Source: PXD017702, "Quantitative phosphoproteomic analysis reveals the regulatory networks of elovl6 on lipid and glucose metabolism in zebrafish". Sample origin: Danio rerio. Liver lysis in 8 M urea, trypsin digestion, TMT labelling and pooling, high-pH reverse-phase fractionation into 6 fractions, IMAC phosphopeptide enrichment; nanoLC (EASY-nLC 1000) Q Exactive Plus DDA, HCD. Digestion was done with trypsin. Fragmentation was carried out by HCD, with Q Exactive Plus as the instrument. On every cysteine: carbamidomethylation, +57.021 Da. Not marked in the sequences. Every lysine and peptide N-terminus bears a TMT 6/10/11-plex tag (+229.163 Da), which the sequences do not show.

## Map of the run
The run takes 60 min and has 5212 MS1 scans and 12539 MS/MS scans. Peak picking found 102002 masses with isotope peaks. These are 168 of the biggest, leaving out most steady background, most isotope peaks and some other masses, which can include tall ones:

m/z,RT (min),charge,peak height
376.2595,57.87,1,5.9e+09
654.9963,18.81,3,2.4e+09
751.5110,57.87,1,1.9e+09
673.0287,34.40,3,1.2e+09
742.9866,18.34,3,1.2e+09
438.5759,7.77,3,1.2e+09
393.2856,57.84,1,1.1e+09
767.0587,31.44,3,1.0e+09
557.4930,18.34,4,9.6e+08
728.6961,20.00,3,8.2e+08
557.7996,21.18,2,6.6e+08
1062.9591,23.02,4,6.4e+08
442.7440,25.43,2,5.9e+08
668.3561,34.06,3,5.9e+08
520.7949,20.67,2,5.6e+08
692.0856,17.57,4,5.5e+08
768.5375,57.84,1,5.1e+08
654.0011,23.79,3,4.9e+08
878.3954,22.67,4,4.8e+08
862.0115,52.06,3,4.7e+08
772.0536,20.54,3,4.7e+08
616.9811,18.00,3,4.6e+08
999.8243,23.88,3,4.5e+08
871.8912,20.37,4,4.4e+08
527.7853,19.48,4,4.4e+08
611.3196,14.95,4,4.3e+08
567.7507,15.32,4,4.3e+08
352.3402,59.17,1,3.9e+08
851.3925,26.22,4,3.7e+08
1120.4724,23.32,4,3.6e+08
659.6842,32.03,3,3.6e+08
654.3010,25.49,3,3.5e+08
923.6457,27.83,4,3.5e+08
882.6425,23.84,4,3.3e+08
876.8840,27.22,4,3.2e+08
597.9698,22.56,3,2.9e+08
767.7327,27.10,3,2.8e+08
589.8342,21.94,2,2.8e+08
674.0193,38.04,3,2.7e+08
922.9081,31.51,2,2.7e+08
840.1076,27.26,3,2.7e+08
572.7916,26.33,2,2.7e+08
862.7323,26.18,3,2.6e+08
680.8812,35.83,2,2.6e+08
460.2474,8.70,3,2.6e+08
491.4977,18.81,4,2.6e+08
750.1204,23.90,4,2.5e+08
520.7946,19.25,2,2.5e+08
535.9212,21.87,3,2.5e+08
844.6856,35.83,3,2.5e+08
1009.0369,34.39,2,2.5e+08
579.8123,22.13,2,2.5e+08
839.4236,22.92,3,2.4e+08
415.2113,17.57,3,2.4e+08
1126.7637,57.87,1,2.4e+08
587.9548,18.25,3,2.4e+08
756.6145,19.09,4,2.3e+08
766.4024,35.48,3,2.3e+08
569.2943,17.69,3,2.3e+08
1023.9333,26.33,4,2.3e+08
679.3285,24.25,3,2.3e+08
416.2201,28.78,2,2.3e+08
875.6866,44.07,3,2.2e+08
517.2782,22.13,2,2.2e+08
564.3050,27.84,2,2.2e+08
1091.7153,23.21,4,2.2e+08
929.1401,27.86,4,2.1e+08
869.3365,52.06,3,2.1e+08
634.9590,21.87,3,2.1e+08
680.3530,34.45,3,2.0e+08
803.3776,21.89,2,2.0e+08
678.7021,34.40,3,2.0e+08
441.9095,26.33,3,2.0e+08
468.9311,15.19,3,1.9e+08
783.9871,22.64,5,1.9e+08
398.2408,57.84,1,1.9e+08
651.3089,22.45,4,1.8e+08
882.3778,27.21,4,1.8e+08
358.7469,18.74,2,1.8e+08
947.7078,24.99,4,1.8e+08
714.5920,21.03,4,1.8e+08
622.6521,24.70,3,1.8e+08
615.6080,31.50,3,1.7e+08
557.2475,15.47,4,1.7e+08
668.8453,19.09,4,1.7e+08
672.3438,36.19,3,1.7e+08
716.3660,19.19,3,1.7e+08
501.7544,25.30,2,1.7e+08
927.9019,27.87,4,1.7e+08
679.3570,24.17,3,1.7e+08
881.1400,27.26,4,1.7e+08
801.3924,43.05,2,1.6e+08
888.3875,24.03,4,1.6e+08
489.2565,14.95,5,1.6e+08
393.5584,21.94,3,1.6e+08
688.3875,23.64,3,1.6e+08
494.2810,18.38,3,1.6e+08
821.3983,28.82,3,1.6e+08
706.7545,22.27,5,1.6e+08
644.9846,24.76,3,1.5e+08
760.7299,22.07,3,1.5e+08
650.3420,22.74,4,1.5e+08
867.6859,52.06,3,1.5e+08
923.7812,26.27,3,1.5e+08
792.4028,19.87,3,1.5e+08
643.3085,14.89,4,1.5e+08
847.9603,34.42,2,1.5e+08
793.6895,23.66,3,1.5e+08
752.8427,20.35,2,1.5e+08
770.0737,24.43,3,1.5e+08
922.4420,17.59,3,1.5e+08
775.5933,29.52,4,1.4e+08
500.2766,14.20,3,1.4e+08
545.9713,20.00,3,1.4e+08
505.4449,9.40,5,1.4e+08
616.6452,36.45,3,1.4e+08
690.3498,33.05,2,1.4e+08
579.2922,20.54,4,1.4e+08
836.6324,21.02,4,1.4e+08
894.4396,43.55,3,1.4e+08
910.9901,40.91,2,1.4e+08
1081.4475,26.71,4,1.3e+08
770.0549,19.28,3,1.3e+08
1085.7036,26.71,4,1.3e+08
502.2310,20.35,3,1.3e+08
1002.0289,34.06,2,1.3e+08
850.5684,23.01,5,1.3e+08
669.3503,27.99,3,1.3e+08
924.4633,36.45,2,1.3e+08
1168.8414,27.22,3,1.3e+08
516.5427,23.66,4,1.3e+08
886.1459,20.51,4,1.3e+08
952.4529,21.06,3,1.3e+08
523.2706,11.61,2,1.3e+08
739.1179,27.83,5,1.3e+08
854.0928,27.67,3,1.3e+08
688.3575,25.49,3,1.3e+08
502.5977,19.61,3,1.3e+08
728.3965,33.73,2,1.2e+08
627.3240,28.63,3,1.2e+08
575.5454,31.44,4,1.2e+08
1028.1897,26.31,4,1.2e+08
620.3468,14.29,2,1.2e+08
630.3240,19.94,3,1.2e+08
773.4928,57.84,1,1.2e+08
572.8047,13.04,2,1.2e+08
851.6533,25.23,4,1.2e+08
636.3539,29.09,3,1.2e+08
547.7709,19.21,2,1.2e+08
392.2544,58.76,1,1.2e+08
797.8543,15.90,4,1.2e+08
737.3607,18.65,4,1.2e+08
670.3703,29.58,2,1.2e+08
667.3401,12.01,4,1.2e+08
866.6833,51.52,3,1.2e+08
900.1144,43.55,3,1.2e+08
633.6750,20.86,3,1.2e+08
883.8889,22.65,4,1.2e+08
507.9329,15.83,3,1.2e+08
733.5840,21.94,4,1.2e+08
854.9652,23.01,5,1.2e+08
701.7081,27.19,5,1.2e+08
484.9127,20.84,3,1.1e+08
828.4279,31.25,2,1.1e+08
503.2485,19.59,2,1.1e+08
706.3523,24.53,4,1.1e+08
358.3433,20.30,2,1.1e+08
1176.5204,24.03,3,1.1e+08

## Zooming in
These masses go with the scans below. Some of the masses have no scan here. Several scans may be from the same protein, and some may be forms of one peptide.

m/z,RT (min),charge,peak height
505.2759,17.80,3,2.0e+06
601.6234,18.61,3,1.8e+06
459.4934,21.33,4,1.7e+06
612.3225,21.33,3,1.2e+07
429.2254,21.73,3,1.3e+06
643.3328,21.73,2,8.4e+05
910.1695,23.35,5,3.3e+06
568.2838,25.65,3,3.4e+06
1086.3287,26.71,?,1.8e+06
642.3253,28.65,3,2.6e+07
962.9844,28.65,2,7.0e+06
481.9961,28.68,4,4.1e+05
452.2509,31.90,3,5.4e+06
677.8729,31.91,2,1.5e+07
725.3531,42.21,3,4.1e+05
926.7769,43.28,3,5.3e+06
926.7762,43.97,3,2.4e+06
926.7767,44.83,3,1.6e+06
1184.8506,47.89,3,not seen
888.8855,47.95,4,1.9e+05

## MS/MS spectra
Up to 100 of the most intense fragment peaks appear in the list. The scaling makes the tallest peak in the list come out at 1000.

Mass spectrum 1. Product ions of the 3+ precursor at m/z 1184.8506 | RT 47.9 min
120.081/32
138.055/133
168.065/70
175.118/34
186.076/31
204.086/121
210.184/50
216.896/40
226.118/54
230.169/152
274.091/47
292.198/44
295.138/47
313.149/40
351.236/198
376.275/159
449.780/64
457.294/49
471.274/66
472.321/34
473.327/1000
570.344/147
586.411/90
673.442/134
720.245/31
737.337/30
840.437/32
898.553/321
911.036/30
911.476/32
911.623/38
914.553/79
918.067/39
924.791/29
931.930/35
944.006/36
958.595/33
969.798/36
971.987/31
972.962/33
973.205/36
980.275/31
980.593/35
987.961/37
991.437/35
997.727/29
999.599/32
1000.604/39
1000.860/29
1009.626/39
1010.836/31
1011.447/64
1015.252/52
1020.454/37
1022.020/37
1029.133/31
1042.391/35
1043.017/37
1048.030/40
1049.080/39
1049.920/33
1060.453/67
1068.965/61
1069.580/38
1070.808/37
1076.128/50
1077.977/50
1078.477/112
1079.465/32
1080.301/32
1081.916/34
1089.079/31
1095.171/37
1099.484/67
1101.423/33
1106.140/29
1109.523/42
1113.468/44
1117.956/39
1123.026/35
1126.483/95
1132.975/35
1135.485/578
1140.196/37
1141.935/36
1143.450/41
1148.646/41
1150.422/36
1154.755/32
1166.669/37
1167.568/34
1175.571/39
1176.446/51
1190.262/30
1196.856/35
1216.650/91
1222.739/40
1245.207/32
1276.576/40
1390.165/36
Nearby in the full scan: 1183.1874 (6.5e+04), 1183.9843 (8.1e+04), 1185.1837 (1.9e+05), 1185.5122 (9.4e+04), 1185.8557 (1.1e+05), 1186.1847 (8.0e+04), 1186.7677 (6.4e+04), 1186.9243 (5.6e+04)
Ions assigned: 376.275 y1 +K; 473.327 y2 +P; 586.411 y3 +L; 673.442 y4 +S; 898.553 y6 +PQ; 449.780 y6^2+; 999.599 y7 +T; 1216.650 y9 +GC; 471.274 b3-98; 570.344 b4-98; 737.337 b5-98; 1176.446 b9-98; 295.138 int PQS-18; 313.149 int PQS; 120.081 imm. F; 230.169 cleaved tag; 1000.604 y7 iso1
Candidate: TAS(ph)VS(ph)SNAS(ph)PSEGTAAMGNFGCTPQSLPK [0.40] or TAS(ph)VSS(ph)NAS(ph)PSEGTAAMGNFGCTPQSLPK [0.25] or TAS(ph)VS(ph)S(ph)NASPSEGTAAMGNFGCTPQSLPK [0.10]
Too few site-determining ions to place the modification firmly.
Protein: La-related protein 1 isoform X1 (larp1, A0A8M9P457), if the peptide is right

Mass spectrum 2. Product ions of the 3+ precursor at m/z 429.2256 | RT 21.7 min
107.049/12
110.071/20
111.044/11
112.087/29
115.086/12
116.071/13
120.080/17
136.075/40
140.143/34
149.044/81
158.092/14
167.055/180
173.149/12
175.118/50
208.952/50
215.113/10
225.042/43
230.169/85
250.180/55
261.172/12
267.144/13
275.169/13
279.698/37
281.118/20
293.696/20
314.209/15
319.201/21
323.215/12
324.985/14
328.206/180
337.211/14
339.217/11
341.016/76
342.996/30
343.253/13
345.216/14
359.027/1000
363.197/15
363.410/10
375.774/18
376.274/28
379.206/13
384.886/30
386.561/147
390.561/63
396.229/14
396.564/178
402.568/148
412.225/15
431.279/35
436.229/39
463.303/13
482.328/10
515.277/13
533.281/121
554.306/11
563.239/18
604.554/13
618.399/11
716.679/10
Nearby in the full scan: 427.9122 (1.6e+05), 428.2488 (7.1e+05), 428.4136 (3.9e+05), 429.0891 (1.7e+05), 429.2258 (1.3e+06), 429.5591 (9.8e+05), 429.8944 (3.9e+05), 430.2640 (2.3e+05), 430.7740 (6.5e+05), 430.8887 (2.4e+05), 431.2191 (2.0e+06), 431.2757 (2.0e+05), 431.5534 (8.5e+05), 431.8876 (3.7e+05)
Ions assigned: 175.118 y1 +R; 379.206 y3 +FG; 436.229 y4 +G; 533.281 y5 +P; 267.144 y5^2+; 343.253 b1 +L; 250.180 b2^2+ +R; 293.696 b3^2+ +S; 158.092 y1-17; 215.113 y2-17; 482.328 b2-17; 328.206 b4-98^2+; 396.564 parent-98^3+; 112.087 imm. R-17; 120.080 imm. F; 230.169 cleaved tag
Candidate: LRSS(ph)PGFGR [0.95]
Protein: Zinc finger protein Helios isoform X1 (ikzf2, A0AC58GCX5)

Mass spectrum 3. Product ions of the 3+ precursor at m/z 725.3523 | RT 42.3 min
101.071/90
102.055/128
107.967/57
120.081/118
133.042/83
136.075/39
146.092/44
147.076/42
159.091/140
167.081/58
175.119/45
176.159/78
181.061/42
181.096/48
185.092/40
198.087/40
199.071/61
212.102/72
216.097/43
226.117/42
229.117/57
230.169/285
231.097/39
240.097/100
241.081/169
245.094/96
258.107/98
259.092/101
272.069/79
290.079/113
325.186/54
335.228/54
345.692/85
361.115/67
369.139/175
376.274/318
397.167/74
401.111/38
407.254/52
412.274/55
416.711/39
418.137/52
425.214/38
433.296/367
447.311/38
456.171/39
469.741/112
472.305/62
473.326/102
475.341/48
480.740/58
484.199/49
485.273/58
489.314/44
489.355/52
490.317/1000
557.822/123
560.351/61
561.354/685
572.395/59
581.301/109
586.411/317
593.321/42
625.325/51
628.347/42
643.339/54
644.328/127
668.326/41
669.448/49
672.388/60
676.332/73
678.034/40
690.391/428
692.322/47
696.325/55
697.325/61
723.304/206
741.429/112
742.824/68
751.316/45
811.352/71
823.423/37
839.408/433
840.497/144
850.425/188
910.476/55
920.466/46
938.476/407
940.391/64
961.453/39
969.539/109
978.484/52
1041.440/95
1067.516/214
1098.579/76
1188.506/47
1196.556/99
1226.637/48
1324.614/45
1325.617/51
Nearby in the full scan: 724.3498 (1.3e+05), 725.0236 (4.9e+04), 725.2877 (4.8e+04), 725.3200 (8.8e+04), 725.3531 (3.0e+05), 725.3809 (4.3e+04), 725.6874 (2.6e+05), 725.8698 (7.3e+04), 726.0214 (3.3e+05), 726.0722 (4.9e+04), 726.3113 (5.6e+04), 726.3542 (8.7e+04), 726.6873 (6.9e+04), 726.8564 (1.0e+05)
Ions assigned: 376.274 y1 +K; 433.296 y2 +G; 490.317 y3 +G; 561.354 y4 +A; 690.391 y5 +E; 850.425 y6 +C; 978.484 y7 +Q; 668.326 y10^2+ +VEE; 397.167 b1 +S(ph); 839.408 b5; 938.476 b6 +V; 1067.516 b7 +E; 1196.556 b8 +E; 1324.614 b9 +Q; 472.305 y3-18; 672.388 y5-18; 416.711 y6-18^2+; 961.453 y7-17; 480.740 y7-18^2+; 412.274 b2-98; 628.347 b4-98; 741.429 b5-98; 840.497 b6-98; 920.466 b6-18; 969.539 b7-98; 1098.579 b8-98; 1226.637 b9-98; 910.476 a6; 229.117 int VE; 231.097 int EE-28; 240.097 int EQ-18; 241.081 int EE-18; 258.107 int EQ; 259.092 int EE; 272.069 int CE-18; 290.079 int CE; 361.115 int CEA; 418.137 int EQC; 101.071 imm. Q; 102.055 imm. E; 133.042 imm. C(cam); 230.169 cleaved tag; 1325.617 b9 iso1
Candidate: S(ph)LSELVEEQCEAGGK [0.80] or SLS(ph)ELVEEQCEAGGK [0.20]
Too few site-determining ions to place the modification firmly.
Protein: PH and SEC7 domain-containing protein 2 isoform X2 (psd2, A0A0R4IAG2)

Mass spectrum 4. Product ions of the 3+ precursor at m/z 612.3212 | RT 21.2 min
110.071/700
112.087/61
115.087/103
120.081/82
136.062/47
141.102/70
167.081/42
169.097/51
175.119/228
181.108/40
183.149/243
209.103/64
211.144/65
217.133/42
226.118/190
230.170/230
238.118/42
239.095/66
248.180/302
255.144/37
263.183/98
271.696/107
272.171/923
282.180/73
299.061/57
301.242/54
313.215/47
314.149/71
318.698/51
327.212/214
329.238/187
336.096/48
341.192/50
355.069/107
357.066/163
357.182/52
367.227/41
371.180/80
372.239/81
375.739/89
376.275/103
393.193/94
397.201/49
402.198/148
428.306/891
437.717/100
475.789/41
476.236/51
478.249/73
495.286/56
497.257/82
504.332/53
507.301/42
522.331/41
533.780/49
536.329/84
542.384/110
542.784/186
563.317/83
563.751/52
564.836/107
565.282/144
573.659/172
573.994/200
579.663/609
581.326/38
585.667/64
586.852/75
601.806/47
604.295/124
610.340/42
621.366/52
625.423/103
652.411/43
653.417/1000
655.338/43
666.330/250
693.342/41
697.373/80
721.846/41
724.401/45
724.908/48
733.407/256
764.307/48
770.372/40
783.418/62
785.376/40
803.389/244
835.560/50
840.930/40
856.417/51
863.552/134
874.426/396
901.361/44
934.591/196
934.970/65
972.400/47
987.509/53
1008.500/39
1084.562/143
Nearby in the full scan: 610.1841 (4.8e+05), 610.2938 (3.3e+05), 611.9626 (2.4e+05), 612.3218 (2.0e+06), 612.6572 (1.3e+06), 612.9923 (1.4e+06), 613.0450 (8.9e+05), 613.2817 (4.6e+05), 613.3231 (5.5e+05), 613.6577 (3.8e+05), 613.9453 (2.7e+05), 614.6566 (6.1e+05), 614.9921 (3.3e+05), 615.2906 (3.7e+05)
Ions assigned: 175.119 y1 +R; 272.171 y2 +P; 764.307 y6; 901.361 y7 +H; 972.400 y8 +A; 329.238 b1 +V; 428.306 b2 +V; 653.417 b4 +PQ; 863.552 b6 +PI; 934.591 b7 +A; 536.329 b8^2+ +H; 586.852 b9^2+ +T; 255.144 y2-17; 341.192 y3-98; 478.249 y4-98; 565.282 y5-98; 666.330 y6-98; 803.389 y7-98; 402.198 y7-98^2+; 874.426 y8-98; 437.717 y8-98^2+; 987.509 y9-98; 1084.562 y10-98; 542.784 y10-98^2+; 655.338 y12-98^2+; 621.366 b10-18^2+; 733.407 b12-98^2+; 301.242 a1; 625.423 a4; 835.560 a6; 579.663 parent-98^3+; 181.108 int AH-28; 183.149 int PI-28; 209.103 int AH; 211.144 int PI; 226.118 int PQ; 282.180 int PIA; 110.071 imm. H; 112.087 imm. R-17; 230.170 cleaved tag
Candidate: VVPQPIAHTSHS(ph)PR [0.99]
Protein: Histone deacetylase complex subunit SAP130a (sap130a, F1REK0)

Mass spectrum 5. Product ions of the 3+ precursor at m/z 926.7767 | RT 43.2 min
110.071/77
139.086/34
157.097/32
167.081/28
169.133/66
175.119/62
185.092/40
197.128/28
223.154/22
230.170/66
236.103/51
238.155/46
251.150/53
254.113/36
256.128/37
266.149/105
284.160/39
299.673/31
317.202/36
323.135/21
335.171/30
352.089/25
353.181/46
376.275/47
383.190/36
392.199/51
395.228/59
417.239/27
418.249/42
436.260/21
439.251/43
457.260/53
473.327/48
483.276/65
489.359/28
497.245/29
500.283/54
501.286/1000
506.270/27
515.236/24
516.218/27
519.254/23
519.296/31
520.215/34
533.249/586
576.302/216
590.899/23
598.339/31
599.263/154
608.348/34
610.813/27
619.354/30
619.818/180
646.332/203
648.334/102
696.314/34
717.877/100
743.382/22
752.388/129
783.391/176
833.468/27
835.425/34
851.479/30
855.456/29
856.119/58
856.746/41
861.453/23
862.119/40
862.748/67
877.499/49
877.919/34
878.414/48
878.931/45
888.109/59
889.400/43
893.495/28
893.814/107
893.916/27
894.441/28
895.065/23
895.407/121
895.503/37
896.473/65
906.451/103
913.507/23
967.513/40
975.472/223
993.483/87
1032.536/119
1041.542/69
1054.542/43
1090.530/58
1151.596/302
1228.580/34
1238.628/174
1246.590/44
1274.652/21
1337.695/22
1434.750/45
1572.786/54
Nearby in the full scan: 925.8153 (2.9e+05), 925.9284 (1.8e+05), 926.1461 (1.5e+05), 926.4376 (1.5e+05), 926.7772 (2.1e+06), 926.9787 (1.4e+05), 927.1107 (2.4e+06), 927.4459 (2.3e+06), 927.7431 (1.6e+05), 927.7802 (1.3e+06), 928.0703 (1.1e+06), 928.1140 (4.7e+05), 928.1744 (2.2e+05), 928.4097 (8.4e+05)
Ions assigned: 175.119 y1 +R; 533.249 y4 +PTC; 646.332 y5 +L; 783.391 y6 +H; 392.199 y6^2+; 896.473 y7 +L; 967.513 y8 +A; 1054.542 y9 +S; 1151.596 y10 +P; 576.302 y10^2+; 1238.628 y11 +S; 619.818 y11^2+; 1337.695 y12 +V; 1434.750 y13 +P; 717.877 y13^2+; 317.202 b1 +S; 418.249 b2 +T; 599.263 b3 +T(ph); 696.314 b4 +P; 906.451 b6 +PL; 993.483 b7 +S; 1090.530 b8 +P; 515.236 y4-18; 516.218 y4-17; 383.190 y6-18^2+; 610.813 y11-18^2+; 752.388 y14-98^2+; 1041.542 y20-98^2+; 501.286 b3-98; 598.339 b4-98; 895.503 b7-98; 975.472 b7-18; 1246.590 b10-98; 157.097 int SP-28; 167.081 int SP-18; 169.133 int PV-28; 185.092 int SP; 197.128 int PV; 223.154 int LH-28; 251.150 int LH; 256.128 int PSA; 266.149 int PVS-18; 284.160 int PVS; 352.089 int PSS(ph); 395.228 int PPLS; 506.270 int PSALH; 619.354 int PSALHL; 110.071 imm. H; 230.170 cleaved tag
Candidate: STT(ph)PPLSPSS(ph)PVSPSALHLPTCR [0.95]
Protein: Calcium-regulated heat-stable protein 1 (carhsp1, A0A8M1PFD0)

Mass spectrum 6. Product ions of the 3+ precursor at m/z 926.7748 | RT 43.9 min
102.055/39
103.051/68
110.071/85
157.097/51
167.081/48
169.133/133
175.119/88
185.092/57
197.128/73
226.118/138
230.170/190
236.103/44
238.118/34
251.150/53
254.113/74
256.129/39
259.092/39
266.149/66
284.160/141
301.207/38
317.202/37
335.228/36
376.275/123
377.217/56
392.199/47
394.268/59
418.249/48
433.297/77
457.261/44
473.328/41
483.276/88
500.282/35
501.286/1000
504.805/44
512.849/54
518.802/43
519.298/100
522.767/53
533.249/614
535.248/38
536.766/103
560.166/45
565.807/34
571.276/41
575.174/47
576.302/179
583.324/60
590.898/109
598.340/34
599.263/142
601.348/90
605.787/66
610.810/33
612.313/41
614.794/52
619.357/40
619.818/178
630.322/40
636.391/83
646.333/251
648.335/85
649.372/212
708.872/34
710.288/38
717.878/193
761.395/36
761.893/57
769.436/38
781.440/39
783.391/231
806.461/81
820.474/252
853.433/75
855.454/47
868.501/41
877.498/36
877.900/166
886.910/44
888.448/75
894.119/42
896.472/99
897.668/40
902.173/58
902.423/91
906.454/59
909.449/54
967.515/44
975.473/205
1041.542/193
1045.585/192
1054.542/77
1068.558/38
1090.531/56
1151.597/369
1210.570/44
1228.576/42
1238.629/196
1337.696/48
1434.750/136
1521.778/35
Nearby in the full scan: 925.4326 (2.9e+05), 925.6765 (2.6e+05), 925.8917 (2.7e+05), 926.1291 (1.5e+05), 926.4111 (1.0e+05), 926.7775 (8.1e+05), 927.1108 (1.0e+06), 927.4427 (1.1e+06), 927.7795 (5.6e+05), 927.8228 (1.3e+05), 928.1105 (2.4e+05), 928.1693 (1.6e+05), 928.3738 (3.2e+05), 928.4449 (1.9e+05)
Same precursor as scan 5. A modification may sit on another residue here, which would move the fragments between the two sites. Recurring here: that scan's y9, y10, y10^2+, y11, y11^2+, y12, y13 and y13^2+.
Ions assigned: 175.119 y1 +R; 533.249 y4 +PTC; 646.333 y5 +L; 783.391 y6 +H; 392.199 y6^2+; 896.472 y7 +L; 967.515 y8 +A; 1054.542 y9 +S; 1151.597 y10 +P; 576.302 y10^2+; 1238.629 y11 +S; 619.818 y11^2+; 1337.696 y12 +V; 1434.750 y13 +P; 717.878 y13^2+; 1521.778 y14 +S; 761.395 y14^2+; 853.433 y16^2+ +PS; 1090.531 y20^2+; 317.202 b1 +S; 418.249 b2 +T; 599.263 b3 +T(ph); 906.454 b6 +PPL; 610.810 y11-18^2+; 708.872 y13-18^2+; 1041.542 y20-98^2+; 501.286 b3-98; 598.340 b4-98; 888.448 b6-18; 975.473 b7-98; 894.119 parent-98^3+; 157.097 int PS-28; 167.081 int PS-18; 169.133 int PV-28; 185.092 int PS; 197.128 int PV; 238.118 int PSA-18; 251.150 int LH; 256.129 int PSA; 266.149 int SPV-18; 284.160 int SPV; 619.357 int PSALHL; 110.071 imm. H; 230.170 cleaved tag; 761.893 y14^2+ iso1
Candidate: STT(ph)PPLS(ph)PSSPVSPSALHLPTCR [0.98]
Protein: Calcium-regulated heat-stable protein 1 (carhsp1, A0A8M1PFD0)

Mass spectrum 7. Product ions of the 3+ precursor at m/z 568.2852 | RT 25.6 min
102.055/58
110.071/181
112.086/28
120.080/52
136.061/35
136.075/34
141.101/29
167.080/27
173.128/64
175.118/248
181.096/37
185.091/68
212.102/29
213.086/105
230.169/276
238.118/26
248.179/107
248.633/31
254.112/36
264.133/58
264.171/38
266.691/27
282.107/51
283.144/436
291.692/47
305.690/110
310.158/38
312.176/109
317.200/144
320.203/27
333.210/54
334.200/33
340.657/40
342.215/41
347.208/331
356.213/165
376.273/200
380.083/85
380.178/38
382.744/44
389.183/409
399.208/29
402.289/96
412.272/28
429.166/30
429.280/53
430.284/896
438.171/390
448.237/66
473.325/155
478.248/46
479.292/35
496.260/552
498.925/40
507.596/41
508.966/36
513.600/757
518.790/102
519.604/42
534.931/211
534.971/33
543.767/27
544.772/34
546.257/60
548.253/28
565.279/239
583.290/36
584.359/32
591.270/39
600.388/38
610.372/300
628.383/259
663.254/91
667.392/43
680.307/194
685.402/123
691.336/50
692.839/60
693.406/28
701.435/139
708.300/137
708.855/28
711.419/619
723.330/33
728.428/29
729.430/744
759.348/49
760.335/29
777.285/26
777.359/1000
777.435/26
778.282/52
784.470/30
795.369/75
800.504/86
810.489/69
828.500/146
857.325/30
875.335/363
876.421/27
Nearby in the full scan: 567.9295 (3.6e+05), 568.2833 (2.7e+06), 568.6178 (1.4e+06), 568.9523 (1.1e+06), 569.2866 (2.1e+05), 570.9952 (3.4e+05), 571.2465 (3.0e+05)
Ions assigned: 175.118 y1 +R; 312.176 y2 +H; 399.208 y3 +S; 496.260 y4 +P; 248.633 y4^2+; 663.254 y5 +S(ph); 778.282 y6 +D; 875.335 y7 +P; 438.171 y7^2+; 317.200 b1 +S; 430.284 b2 +L; 628.383 b4 +PT; 729.430 b5 +T; 828.500 b6 +V; 478.248 y4-18; 565.279 y5-98; 283.144 y5-98^2+; 680.307 y6-98; 340.657 y6-98^2+; 777.359 y7-98; 857.325 y7-18; 389.183 y7-98^2+; 429.166 y7-18^2+; 876.421 y8-98; 412.272 b2-18; 610.372 b4-18; 711.419 b5-18; 810.489 b6-18; 402.289 a2; 600.388 a4; 701.435 a5; 800.504 a6; 167.080 int PS-18; 185.091 int PS; 213.086 int PD; 380.083 int PDS(ph); 110.071 imm. H; 112.086 imm. R-17; 230.169 cleaved tag
Candidate: SLPTTVPDS(ph)PSHR [0.99]
Protein: La-related protein 1 isoform X1 (larp1, A0A8M9P457)

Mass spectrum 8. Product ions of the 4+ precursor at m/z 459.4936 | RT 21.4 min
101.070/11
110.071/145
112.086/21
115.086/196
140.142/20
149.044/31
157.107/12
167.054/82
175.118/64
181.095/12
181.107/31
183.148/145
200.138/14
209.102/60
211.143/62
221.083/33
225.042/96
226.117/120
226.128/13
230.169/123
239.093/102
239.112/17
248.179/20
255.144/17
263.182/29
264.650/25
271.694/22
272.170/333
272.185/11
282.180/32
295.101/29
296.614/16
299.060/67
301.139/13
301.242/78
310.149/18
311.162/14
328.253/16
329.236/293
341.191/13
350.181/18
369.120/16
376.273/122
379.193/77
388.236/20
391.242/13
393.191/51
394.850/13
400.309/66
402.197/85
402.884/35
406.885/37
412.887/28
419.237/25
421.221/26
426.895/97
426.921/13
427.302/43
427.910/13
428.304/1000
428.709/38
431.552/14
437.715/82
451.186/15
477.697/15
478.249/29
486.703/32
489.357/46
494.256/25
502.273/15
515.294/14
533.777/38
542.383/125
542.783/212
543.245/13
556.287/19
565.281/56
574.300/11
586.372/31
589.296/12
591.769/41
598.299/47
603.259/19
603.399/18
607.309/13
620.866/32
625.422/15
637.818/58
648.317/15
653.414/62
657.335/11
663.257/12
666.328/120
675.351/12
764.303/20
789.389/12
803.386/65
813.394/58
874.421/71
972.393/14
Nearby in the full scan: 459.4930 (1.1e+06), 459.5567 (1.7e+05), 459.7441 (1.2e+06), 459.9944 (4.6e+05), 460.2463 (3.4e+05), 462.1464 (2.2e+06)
The same neutral mass as scan 4, in a different charge state and at about the same time. Recurring here: scan 4's b1, b2, b4, y1, y2, y6 and y8.
Ions assigned: 175.118 y1 +R; 272.170 y2 +P; 663.257 y5 +SHS(ph); 764.303 y6 +T; 451.186 y7^2+ +H; 972.393 y8 +A; 486.703 y8^2+; 543.245 y9^2+ +I; 591.769 y10^2+ +P; 394.850 y10^3+; 329.236 b1 +V; 428.304 b2 +V; 653.414 b4 +PQ; 157.107 y1-18; 255.144 y2-17; 341.191 y3-98; 478.249 y4-98; 565.281 y5-98; 666.328 y6-98; 803.386 y7-98; 402.197 y7-98^2+; 874.421 y8-98; 437.715 y8-98^2+; 477.697 y8-18^2+; 494.256 y9-98^2+; 542.783 y10-98^2+; 301.242 a1; 400.309 a2; 625.422 a4; 181.107 int AH-28; 183.148 int PI-28; 209.102 int AH; 211.143 int PI; 226.117 int PQ; 239.112 int HT; 282.180 int PIA; 310.149 int AHT; 419.237 int PIAH; 101.070 imm. Q; 110.071 imm. H; 112.086 imm. R-17; 230.169 cleaved tag
Candidate: VVPQPIAHTSHS(ph)PR [0.95]
Protein: Histone deacetylase complex subunit SAP130a (sap130a, F1REK0)

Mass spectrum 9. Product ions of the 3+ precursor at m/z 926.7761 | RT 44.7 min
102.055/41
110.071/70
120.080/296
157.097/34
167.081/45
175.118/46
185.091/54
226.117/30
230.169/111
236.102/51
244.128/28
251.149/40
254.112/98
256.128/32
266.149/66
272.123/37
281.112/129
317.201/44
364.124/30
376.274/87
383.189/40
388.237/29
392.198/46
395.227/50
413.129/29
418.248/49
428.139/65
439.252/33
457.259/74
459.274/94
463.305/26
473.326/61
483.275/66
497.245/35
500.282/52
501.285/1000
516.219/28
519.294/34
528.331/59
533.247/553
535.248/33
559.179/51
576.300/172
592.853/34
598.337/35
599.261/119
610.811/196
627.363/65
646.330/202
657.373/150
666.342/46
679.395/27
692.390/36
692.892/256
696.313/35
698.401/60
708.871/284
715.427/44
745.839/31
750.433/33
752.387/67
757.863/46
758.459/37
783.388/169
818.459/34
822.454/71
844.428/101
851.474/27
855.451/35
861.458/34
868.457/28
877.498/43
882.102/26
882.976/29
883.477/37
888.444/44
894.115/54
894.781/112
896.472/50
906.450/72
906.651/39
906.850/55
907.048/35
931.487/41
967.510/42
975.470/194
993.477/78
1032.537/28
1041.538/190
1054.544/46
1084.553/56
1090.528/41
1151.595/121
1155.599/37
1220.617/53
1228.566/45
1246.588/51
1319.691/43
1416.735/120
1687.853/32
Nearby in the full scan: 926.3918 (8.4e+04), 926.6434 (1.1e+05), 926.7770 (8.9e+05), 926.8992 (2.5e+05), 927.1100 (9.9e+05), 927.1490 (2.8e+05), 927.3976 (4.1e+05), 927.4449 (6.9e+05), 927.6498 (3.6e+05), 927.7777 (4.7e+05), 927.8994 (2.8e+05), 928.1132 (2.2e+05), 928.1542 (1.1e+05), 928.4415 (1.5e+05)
The same precursor as scan 5, but 2 min later. A modification may sit on another residue here, which would move the fragments between the two sites. The peaks in common include that scan's y5, y6, y6^2+, y7, y8, y9, y10 and y10^2+.
Ions assigned: 175.118 y1 +R; 533.247 y4 +PTC; 646.330 y5 +L; 783.388 y6 +H; 392.198 y6^2+; 896.472 y7 +L; 967.510 y8 +A; 1054.544 y9 +S; 1151.595 y10 +P; 576.300 y10^2+; 757.863 y13^2+ +PVS(ph); 317.201 b1 +S; 418.248 b2 +T; 599.261 b3 +T(ph); 696.313 b4 +P; 906.450 b6 +PL; 993.477 b7 +S; 1090.528 b8 +P; 516.219 y4-17; 383.189 y6-18^2+; 1220.617 y11-98; 610.811 y11-98^2+; 1319.691 y12-98; 1416.735 y13-98; 708.871 y13-98^2+; 752.387 y14-98^2+; 1687.853 y16-98; 844.428 y16-98^2+; 1041.538 y20-98^2+; 501.285 b3-98; 598.337 b4-98; 888.444 b6-18; 975.470 b7-18; 1246.588 b10-18; 894.115 parent-98^3+; 157.097 int SP-28; 167.081 int SP-18; 185.091 int SP; 251.149 int LH; 254.112 int SPS-18; 256.128 int PSA; 272.123 int SPS; 364.124 int PVS(ph); 395.227 int PPLS; 110.071 imm. H; 230.169 cleaved tag
Candidate: STT(ph)PPLSPSSPVS(ph)PSALHLPTCR [0.98]
Protein: Calcium-regulated heat-stable protein 1 (carhsp1, A0A8M1PFD0)

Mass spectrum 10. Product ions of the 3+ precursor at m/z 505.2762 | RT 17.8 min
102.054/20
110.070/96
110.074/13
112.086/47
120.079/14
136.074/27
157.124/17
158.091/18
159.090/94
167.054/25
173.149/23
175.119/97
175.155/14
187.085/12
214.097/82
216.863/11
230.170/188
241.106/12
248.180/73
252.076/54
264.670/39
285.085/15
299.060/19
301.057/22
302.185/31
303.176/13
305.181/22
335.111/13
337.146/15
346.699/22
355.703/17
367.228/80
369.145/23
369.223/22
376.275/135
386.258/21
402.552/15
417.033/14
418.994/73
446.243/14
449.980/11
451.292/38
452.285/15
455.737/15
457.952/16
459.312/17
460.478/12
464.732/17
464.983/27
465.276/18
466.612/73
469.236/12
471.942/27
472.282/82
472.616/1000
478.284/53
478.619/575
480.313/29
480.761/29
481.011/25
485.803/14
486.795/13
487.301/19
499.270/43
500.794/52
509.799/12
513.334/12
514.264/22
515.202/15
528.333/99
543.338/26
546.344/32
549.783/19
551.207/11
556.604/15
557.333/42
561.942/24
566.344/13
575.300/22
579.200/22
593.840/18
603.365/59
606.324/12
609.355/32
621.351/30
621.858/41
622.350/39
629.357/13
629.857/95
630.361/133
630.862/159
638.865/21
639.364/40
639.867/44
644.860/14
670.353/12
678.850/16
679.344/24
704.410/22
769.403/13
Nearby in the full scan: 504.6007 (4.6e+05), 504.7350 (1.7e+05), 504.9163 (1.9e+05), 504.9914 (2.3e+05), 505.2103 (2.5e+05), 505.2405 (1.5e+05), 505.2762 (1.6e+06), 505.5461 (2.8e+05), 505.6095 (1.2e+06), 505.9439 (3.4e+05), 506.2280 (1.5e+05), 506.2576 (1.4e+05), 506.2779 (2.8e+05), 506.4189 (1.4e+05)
Ions assigned: 175.119 y1 +R; 303.176 y2 +Q; 487.301 y4 +AL; 451.292 y6^2+ +KG; 446.243 b2 +SE; 514.264 b5^2+ +S(ph)KG; 549.783 b6^2+ +A; 606.324 b7^2+ +L; 670.353 b8^2+ +Q; 158.091 y1-17; 485.803 y7-98^2+; 465.276 b5-98^2+; 500.794 b6-98^2+; 557.333 b7-98^2+; 472.616 parent-98^3+; 499.270 parent-18^3+; 102.054 imm. E; 112.086 imm. R-17; 230.170 cleaved tag
Candidate: SES(ph)KGALQR [0.95]
Protein: Si:dkey-276j7.1 (si:dkey-276j7.1, E7FD23)

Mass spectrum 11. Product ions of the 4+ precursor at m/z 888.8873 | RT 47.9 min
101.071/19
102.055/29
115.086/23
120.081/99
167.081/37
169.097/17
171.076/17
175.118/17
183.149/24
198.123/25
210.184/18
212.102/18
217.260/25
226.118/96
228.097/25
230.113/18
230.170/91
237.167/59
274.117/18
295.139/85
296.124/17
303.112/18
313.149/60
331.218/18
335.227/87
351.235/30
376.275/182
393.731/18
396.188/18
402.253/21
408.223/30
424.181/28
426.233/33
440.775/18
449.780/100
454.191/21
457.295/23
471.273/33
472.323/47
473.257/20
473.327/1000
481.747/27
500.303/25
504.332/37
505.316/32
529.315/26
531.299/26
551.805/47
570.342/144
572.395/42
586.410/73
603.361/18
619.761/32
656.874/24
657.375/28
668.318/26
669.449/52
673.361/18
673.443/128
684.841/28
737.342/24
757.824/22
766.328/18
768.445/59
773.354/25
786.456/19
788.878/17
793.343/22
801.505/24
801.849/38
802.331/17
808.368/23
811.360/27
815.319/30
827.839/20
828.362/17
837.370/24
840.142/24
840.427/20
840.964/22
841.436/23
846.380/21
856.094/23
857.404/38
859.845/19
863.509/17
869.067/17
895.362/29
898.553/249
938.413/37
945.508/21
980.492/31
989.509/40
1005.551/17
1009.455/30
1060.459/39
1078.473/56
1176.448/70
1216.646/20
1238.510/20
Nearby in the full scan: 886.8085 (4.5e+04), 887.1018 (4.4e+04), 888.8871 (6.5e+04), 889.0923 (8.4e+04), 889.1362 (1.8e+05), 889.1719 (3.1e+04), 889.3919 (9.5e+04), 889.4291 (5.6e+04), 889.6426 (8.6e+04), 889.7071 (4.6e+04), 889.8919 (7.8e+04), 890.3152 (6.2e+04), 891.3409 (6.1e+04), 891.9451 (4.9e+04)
Ions assigned: 376.275 y1 +K; 473.327 y2 +P; 237.167 y2^2+; 586.410 y3 +L; 673.443 y4 +S; 801.505 y5 +Q; 898.553 y6 +P; 449.780 y6^2+; 500.303 y7^2+ +T; 1216.646 y9 +GC; 331.218 b1 +T; 402.253 b2 +A; 668.318 b4 +S(ph)V; 440.775 y6-18^2+; 673.361 y10-18^2+; 471.273 b3-98; 570.342 b4-98; 657.375 b5-98; 737.342 b5-18; 938.413 b7-98; 1009.455 b8-98; 1176.448 b9-98; 198.123 int PQ-28; 212.102 int GTA-18; 226.118 int PQ; 230.113 int GTA; 295.139 int PQS-18; 303.112 int MGN; 313.149 int PQS; 426.233 int PQSL; 101.071 imm. Q; 102.055 imm. E; 120.081 imm. F; 230.170 cleaved tag
Candidate: TAS(ph)VSS(ph)NAS(ph)PSEGTAAMGNFGCTPQSLPK [0.80] or TAS(ph)VS(ph)SNAS(ph)PSEGTAAMGNFGCTPQSLPK [0.10]
Too few site-determining ions to place the modification firmly.
Protein: La-related protein 1 isoform X1 (larp1, A0A8M9P457)

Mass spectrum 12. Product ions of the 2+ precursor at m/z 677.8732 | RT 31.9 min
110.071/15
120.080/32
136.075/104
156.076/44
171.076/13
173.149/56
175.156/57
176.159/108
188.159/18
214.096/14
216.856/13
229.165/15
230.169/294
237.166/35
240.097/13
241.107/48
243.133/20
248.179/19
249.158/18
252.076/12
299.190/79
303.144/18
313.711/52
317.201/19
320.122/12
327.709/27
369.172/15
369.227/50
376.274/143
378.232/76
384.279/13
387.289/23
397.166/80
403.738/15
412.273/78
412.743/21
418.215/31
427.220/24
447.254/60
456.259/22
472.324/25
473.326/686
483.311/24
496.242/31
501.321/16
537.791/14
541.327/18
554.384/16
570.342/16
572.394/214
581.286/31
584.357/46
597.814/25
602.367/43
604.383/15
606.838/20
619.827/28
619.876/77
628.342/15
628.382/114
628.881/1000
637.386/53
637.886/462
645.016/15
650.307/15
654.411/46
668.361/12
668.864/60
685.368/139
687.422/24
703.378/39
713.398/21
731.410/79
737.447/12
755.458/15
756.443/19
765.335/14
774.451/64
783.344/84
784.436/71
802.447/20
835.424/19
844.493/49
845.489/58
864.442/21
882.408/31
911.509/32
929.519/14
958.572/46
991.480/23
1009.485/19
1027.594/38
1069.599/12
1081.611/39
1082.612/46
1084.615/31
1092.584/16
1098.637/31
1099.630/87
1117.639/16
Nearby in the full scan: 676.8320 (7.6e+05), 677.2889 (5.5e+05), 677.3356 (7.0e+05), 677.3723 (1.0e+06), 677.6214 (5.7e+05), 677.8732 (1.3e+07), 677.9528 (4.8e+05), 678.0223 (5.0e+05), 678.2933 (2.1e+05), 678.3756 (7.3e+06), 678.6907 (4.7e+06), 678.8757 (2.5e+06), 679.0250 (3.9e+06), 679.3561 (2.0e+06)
Ions assigned: 376.274 y1 +K; 473.326 y2 +P; 572.394 y3 +V; 687.422 y4 +D; 774.451 y5 +S; 845.489 y6 +A; 958.572 y7 +L; 397.166 b1 +S(ph); 581.286 b3 +LA; 783.344 b5 +SD; 882.408 b6 +V; 554.384 y3-18; 756.443 y5-18; 412.273 b2-98; 483.311 b3-98; 570.342 b4-98; 650.307 b4-18; 685.368 b5-98; 765.335 b5-18; 784.436 b6-98; 369.172 a1; 628.881 parent-98^2+; 668.864 parent-18^2+; 230.169 cleaved tag
Candidate: S(ph)LASDVPK [0.99]
Protein: FERM, ARHGEF and pleckstrin domain-containing protein 2 (farp2, A0A8M3ATD1)

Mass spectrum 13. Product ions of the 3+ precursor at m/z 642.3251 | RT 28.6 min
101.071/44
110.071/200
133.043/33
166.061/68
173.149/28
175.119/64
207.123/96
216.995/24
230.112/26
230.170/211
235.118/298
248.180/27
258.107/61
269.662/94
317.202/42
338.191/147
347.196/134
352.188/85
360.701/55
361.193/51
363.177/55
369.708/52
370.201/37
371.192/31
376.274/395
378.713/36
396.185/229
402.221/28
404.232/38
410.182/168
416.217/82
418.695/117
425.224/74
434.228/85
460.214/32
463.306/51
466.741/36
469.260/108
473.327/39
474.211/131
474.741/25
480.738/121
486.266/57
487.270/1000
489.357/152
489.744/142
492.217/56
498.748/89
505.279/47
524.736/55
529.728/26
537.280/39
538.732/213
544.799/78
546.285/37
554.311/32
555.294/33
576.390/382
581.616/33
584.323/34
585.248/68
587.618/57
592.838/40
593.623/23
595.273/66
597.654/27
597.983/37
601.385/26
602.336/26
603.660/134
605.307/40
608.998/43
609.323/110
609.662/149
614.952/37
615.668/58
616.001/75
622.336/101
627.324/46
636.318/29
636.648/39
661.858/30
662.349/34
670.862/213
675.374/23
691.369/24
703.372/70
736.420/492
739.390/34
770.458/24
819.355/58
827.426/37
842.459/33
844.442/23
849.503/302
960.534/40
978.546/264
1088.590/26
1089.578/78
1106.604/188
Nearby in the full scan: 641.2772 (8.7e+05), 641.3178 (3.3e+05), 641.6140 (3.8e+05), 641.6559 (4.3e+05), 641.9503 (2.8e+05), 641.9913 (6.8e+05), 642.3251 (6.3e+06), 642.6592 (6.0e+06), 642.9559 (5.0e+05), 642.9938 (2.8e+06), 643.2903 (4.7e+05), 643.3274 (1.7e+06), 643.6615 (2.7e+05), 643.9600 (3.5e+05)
Ions assigned: 376.274 y1 +K; 489.357 y2 +L; 576.390 y3 +S; 736.420 y4 +C; 849.503 y5 +L; 978.546 y6 +E; 1106.604 y7 +Q; 622.336 y8^2+ +H; 670.862 y9^2+ +P; 317.202 b1 +S; 404.232 b2 +S; 585.248 b3 +T(ph); 819.355 b5 +PH; 410.182 b5^2+; 474.211 b6^2+ +Q; 538.732 b7^2+ +E; 595.273 b8^2+ +L; 960.534 y6-18; 1088.590 y7-18; 1089.578 y7-17; 544.799 y7-18^2+; 661.858 y9-18^2+; 662.349 y9-17^2+; 487.270 b3-98; 584.323 b4-98; 361.193 b5-98^2+; 425.224 b6-98^2+; 489.744 b7-98^2+; 529.728 b7-18^2+; 546.285 b8-98^2+; 609.662 parent-98^3+; 636.318 parent-18^3+; 636.648 parent-17^3+; 207.123 int PH-28; 230.112 int QE-28; 235.118 int PH; 258.107 int QE; 363.177 int PHQ; 371.192 int QEL; 492.217 int PHQE; 101.071 imm. Q; 110.071 imm. H; 133.043 imm. C(cam); 230.170 cleaved tag
Candidate: SST(ph)PHQELCSLK [0.90] or SS(ph)TPHQELCSLK [0.05]
Too few site-determining ions to place the modification firmly.
Protein: La-related protein 1 isoform X1 (larp1, A0A8M9P457)

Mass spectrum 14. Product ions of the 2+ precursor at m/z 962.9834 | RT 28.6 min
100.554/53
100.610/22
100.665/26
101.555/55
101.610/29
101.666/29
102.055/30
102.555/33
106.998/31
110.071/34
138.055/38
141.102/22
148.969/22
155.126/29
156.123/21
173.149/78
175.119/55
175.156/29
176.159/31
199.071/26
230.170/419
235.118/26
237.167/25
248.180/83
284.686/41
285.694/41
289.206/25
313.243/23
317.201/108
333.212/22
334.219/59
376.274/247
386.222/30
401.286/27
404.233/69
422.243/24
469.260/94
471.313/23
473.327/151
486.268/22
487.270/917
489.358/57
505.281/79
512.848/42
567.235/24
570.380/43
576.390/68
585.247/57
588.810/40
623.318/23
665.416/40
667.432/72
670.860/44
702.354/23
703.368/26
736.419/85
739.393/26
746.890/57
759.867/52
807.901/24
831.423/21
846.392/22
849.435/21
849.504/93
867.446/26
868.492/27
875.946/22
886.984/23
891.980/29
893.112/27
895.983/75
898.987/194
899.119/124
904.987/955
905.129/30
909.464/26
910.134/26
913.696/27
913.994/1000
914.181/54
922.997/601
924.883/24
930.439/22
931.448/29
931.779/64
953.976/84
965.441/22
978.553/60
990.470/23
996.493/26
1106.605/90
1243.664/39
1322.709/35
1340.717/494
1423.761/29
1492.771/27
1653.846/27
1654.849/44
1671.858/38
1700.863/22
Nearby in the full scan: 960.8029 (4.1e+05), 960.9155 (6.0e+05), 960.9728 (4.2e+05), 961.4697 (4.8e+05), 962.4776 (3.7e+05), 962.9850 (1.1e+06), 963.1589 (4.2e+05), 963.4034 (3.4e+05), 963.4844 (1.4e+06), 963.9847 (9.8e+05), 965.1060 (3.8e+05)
The same neutral mass as scan 13, at another charge and at about the same time. The peaks in common include that scan's y1, y2, y3, y4, y5, y6, y7 and y9^2+.
Ions assigned: 376.274 y1 +K; 489.358 y2 +L; 576.390 y3 +S; 736.419 y4 +C; 849.504 y5 +L; 978.553 y6 +E; 1106.605 y7 +Q; 1243.664 y8 +H; 1340.717 y9 +P; 670.860 y9^2+; 317.201 b1 +S; 404.233 b2 +S; 585.247 b3 +T(ph); 1322.709 y9-18; 1423.761 y10-98; 386.222 b2-18; 487.270 b3-98; 567.235 b3-18; 849.435 b6-98; 289.206 a1; 913.994 parent-98^2+; 953.976 parent-18^2+; 235.118 int PH; 102.055 imm. E; 110.071 imm. H; 230.170 cleaved tag
Candidate: SST(ph)PHQELCSLK [0.98]
Protein: La-related protein 1 isoform X1 (larp1, A0A8M9P457)

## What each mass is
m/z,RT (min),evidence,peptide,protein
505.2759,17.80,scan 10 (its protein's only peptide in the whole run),SES(ph)KGALQR,si:dkey-276j7.1 (rests on one peptide)
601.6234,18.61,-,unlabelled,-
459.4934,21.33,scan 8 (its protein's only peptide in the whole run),VVPQPIAHTSHS(ph)PR,sap130a (rests on one peptide)
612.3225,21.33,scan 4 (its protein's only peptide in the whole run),VVPQPIAHTSHS(ph)PR,sap130a (rests on one peptide)
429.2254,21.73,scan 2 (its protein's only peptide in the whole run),LRSS(ph)PGFGR,ikzf2 (rests on one peptide)
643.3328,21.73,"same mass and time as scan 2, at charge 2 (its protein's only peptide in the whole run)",LRSS(ph)PGFGR,ikzf2 (rests on one peptide)
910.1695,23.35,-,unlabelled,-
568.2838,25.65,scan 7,SLPTTVPDS(ph)PSHR,larp1
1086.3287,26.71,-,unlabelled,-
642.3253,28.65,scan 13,SST(ph)PHQELCSLK (site uncertain),larp1
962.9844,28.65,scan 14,SST(ph)PHQELCSLK,larp1
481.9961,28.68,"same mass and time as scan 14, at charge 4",SST(ph)PHQELCSLK,larp1
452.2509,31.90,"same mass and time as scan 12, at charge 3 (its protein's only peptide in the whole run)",S(ph)LASDVPK,farp2 (rests on one peptide)
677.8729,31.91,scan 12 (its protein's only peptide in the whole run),S(ph)LASDVPK,farp2 (rests on one peptide)
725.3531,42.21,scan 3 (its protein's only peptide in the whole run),S(ph)LSELVEEQCEAGGK (site uncertain),psd2 (rests on one peptide)
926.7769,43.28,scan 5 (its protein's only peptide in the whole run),STT(ph)PPLSPSS(ph)PVSPSALHLPTCR,carhsp1 (rests on one peptide)
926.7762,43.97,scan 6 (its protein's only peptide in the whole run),STT(ph)PPLS(ph)PSSPVSPSALHLPTCR,carhsp1 (rests on one peptide)
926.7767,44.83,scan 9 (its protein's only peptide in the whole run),STT(ph)PPLSPSSPVS(ph)PSALHLPTCR,carhsp1 (rests on one peptide)
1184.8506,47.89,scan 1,TAS(ph)VS(ph)SNAS(ph)PSEGTAAMGNFGCTPQSLPK (only a guess),"larp1, if the peptide is right"
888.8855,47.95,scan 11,TAS(ph)VSS(ph)NAS(ph)PSEGTAAMGNFGCTPQSLPK (site uncertain),larp1

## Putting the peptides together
- Scans 7, 11, 13 and 14: 3 peptides of La-related protein 1 isoform X1 (larp1, A0A8M9P457). These scans cover residues 435-446, 670-682 and 748-776 of its 993 residues. Scan 1 may belong here too.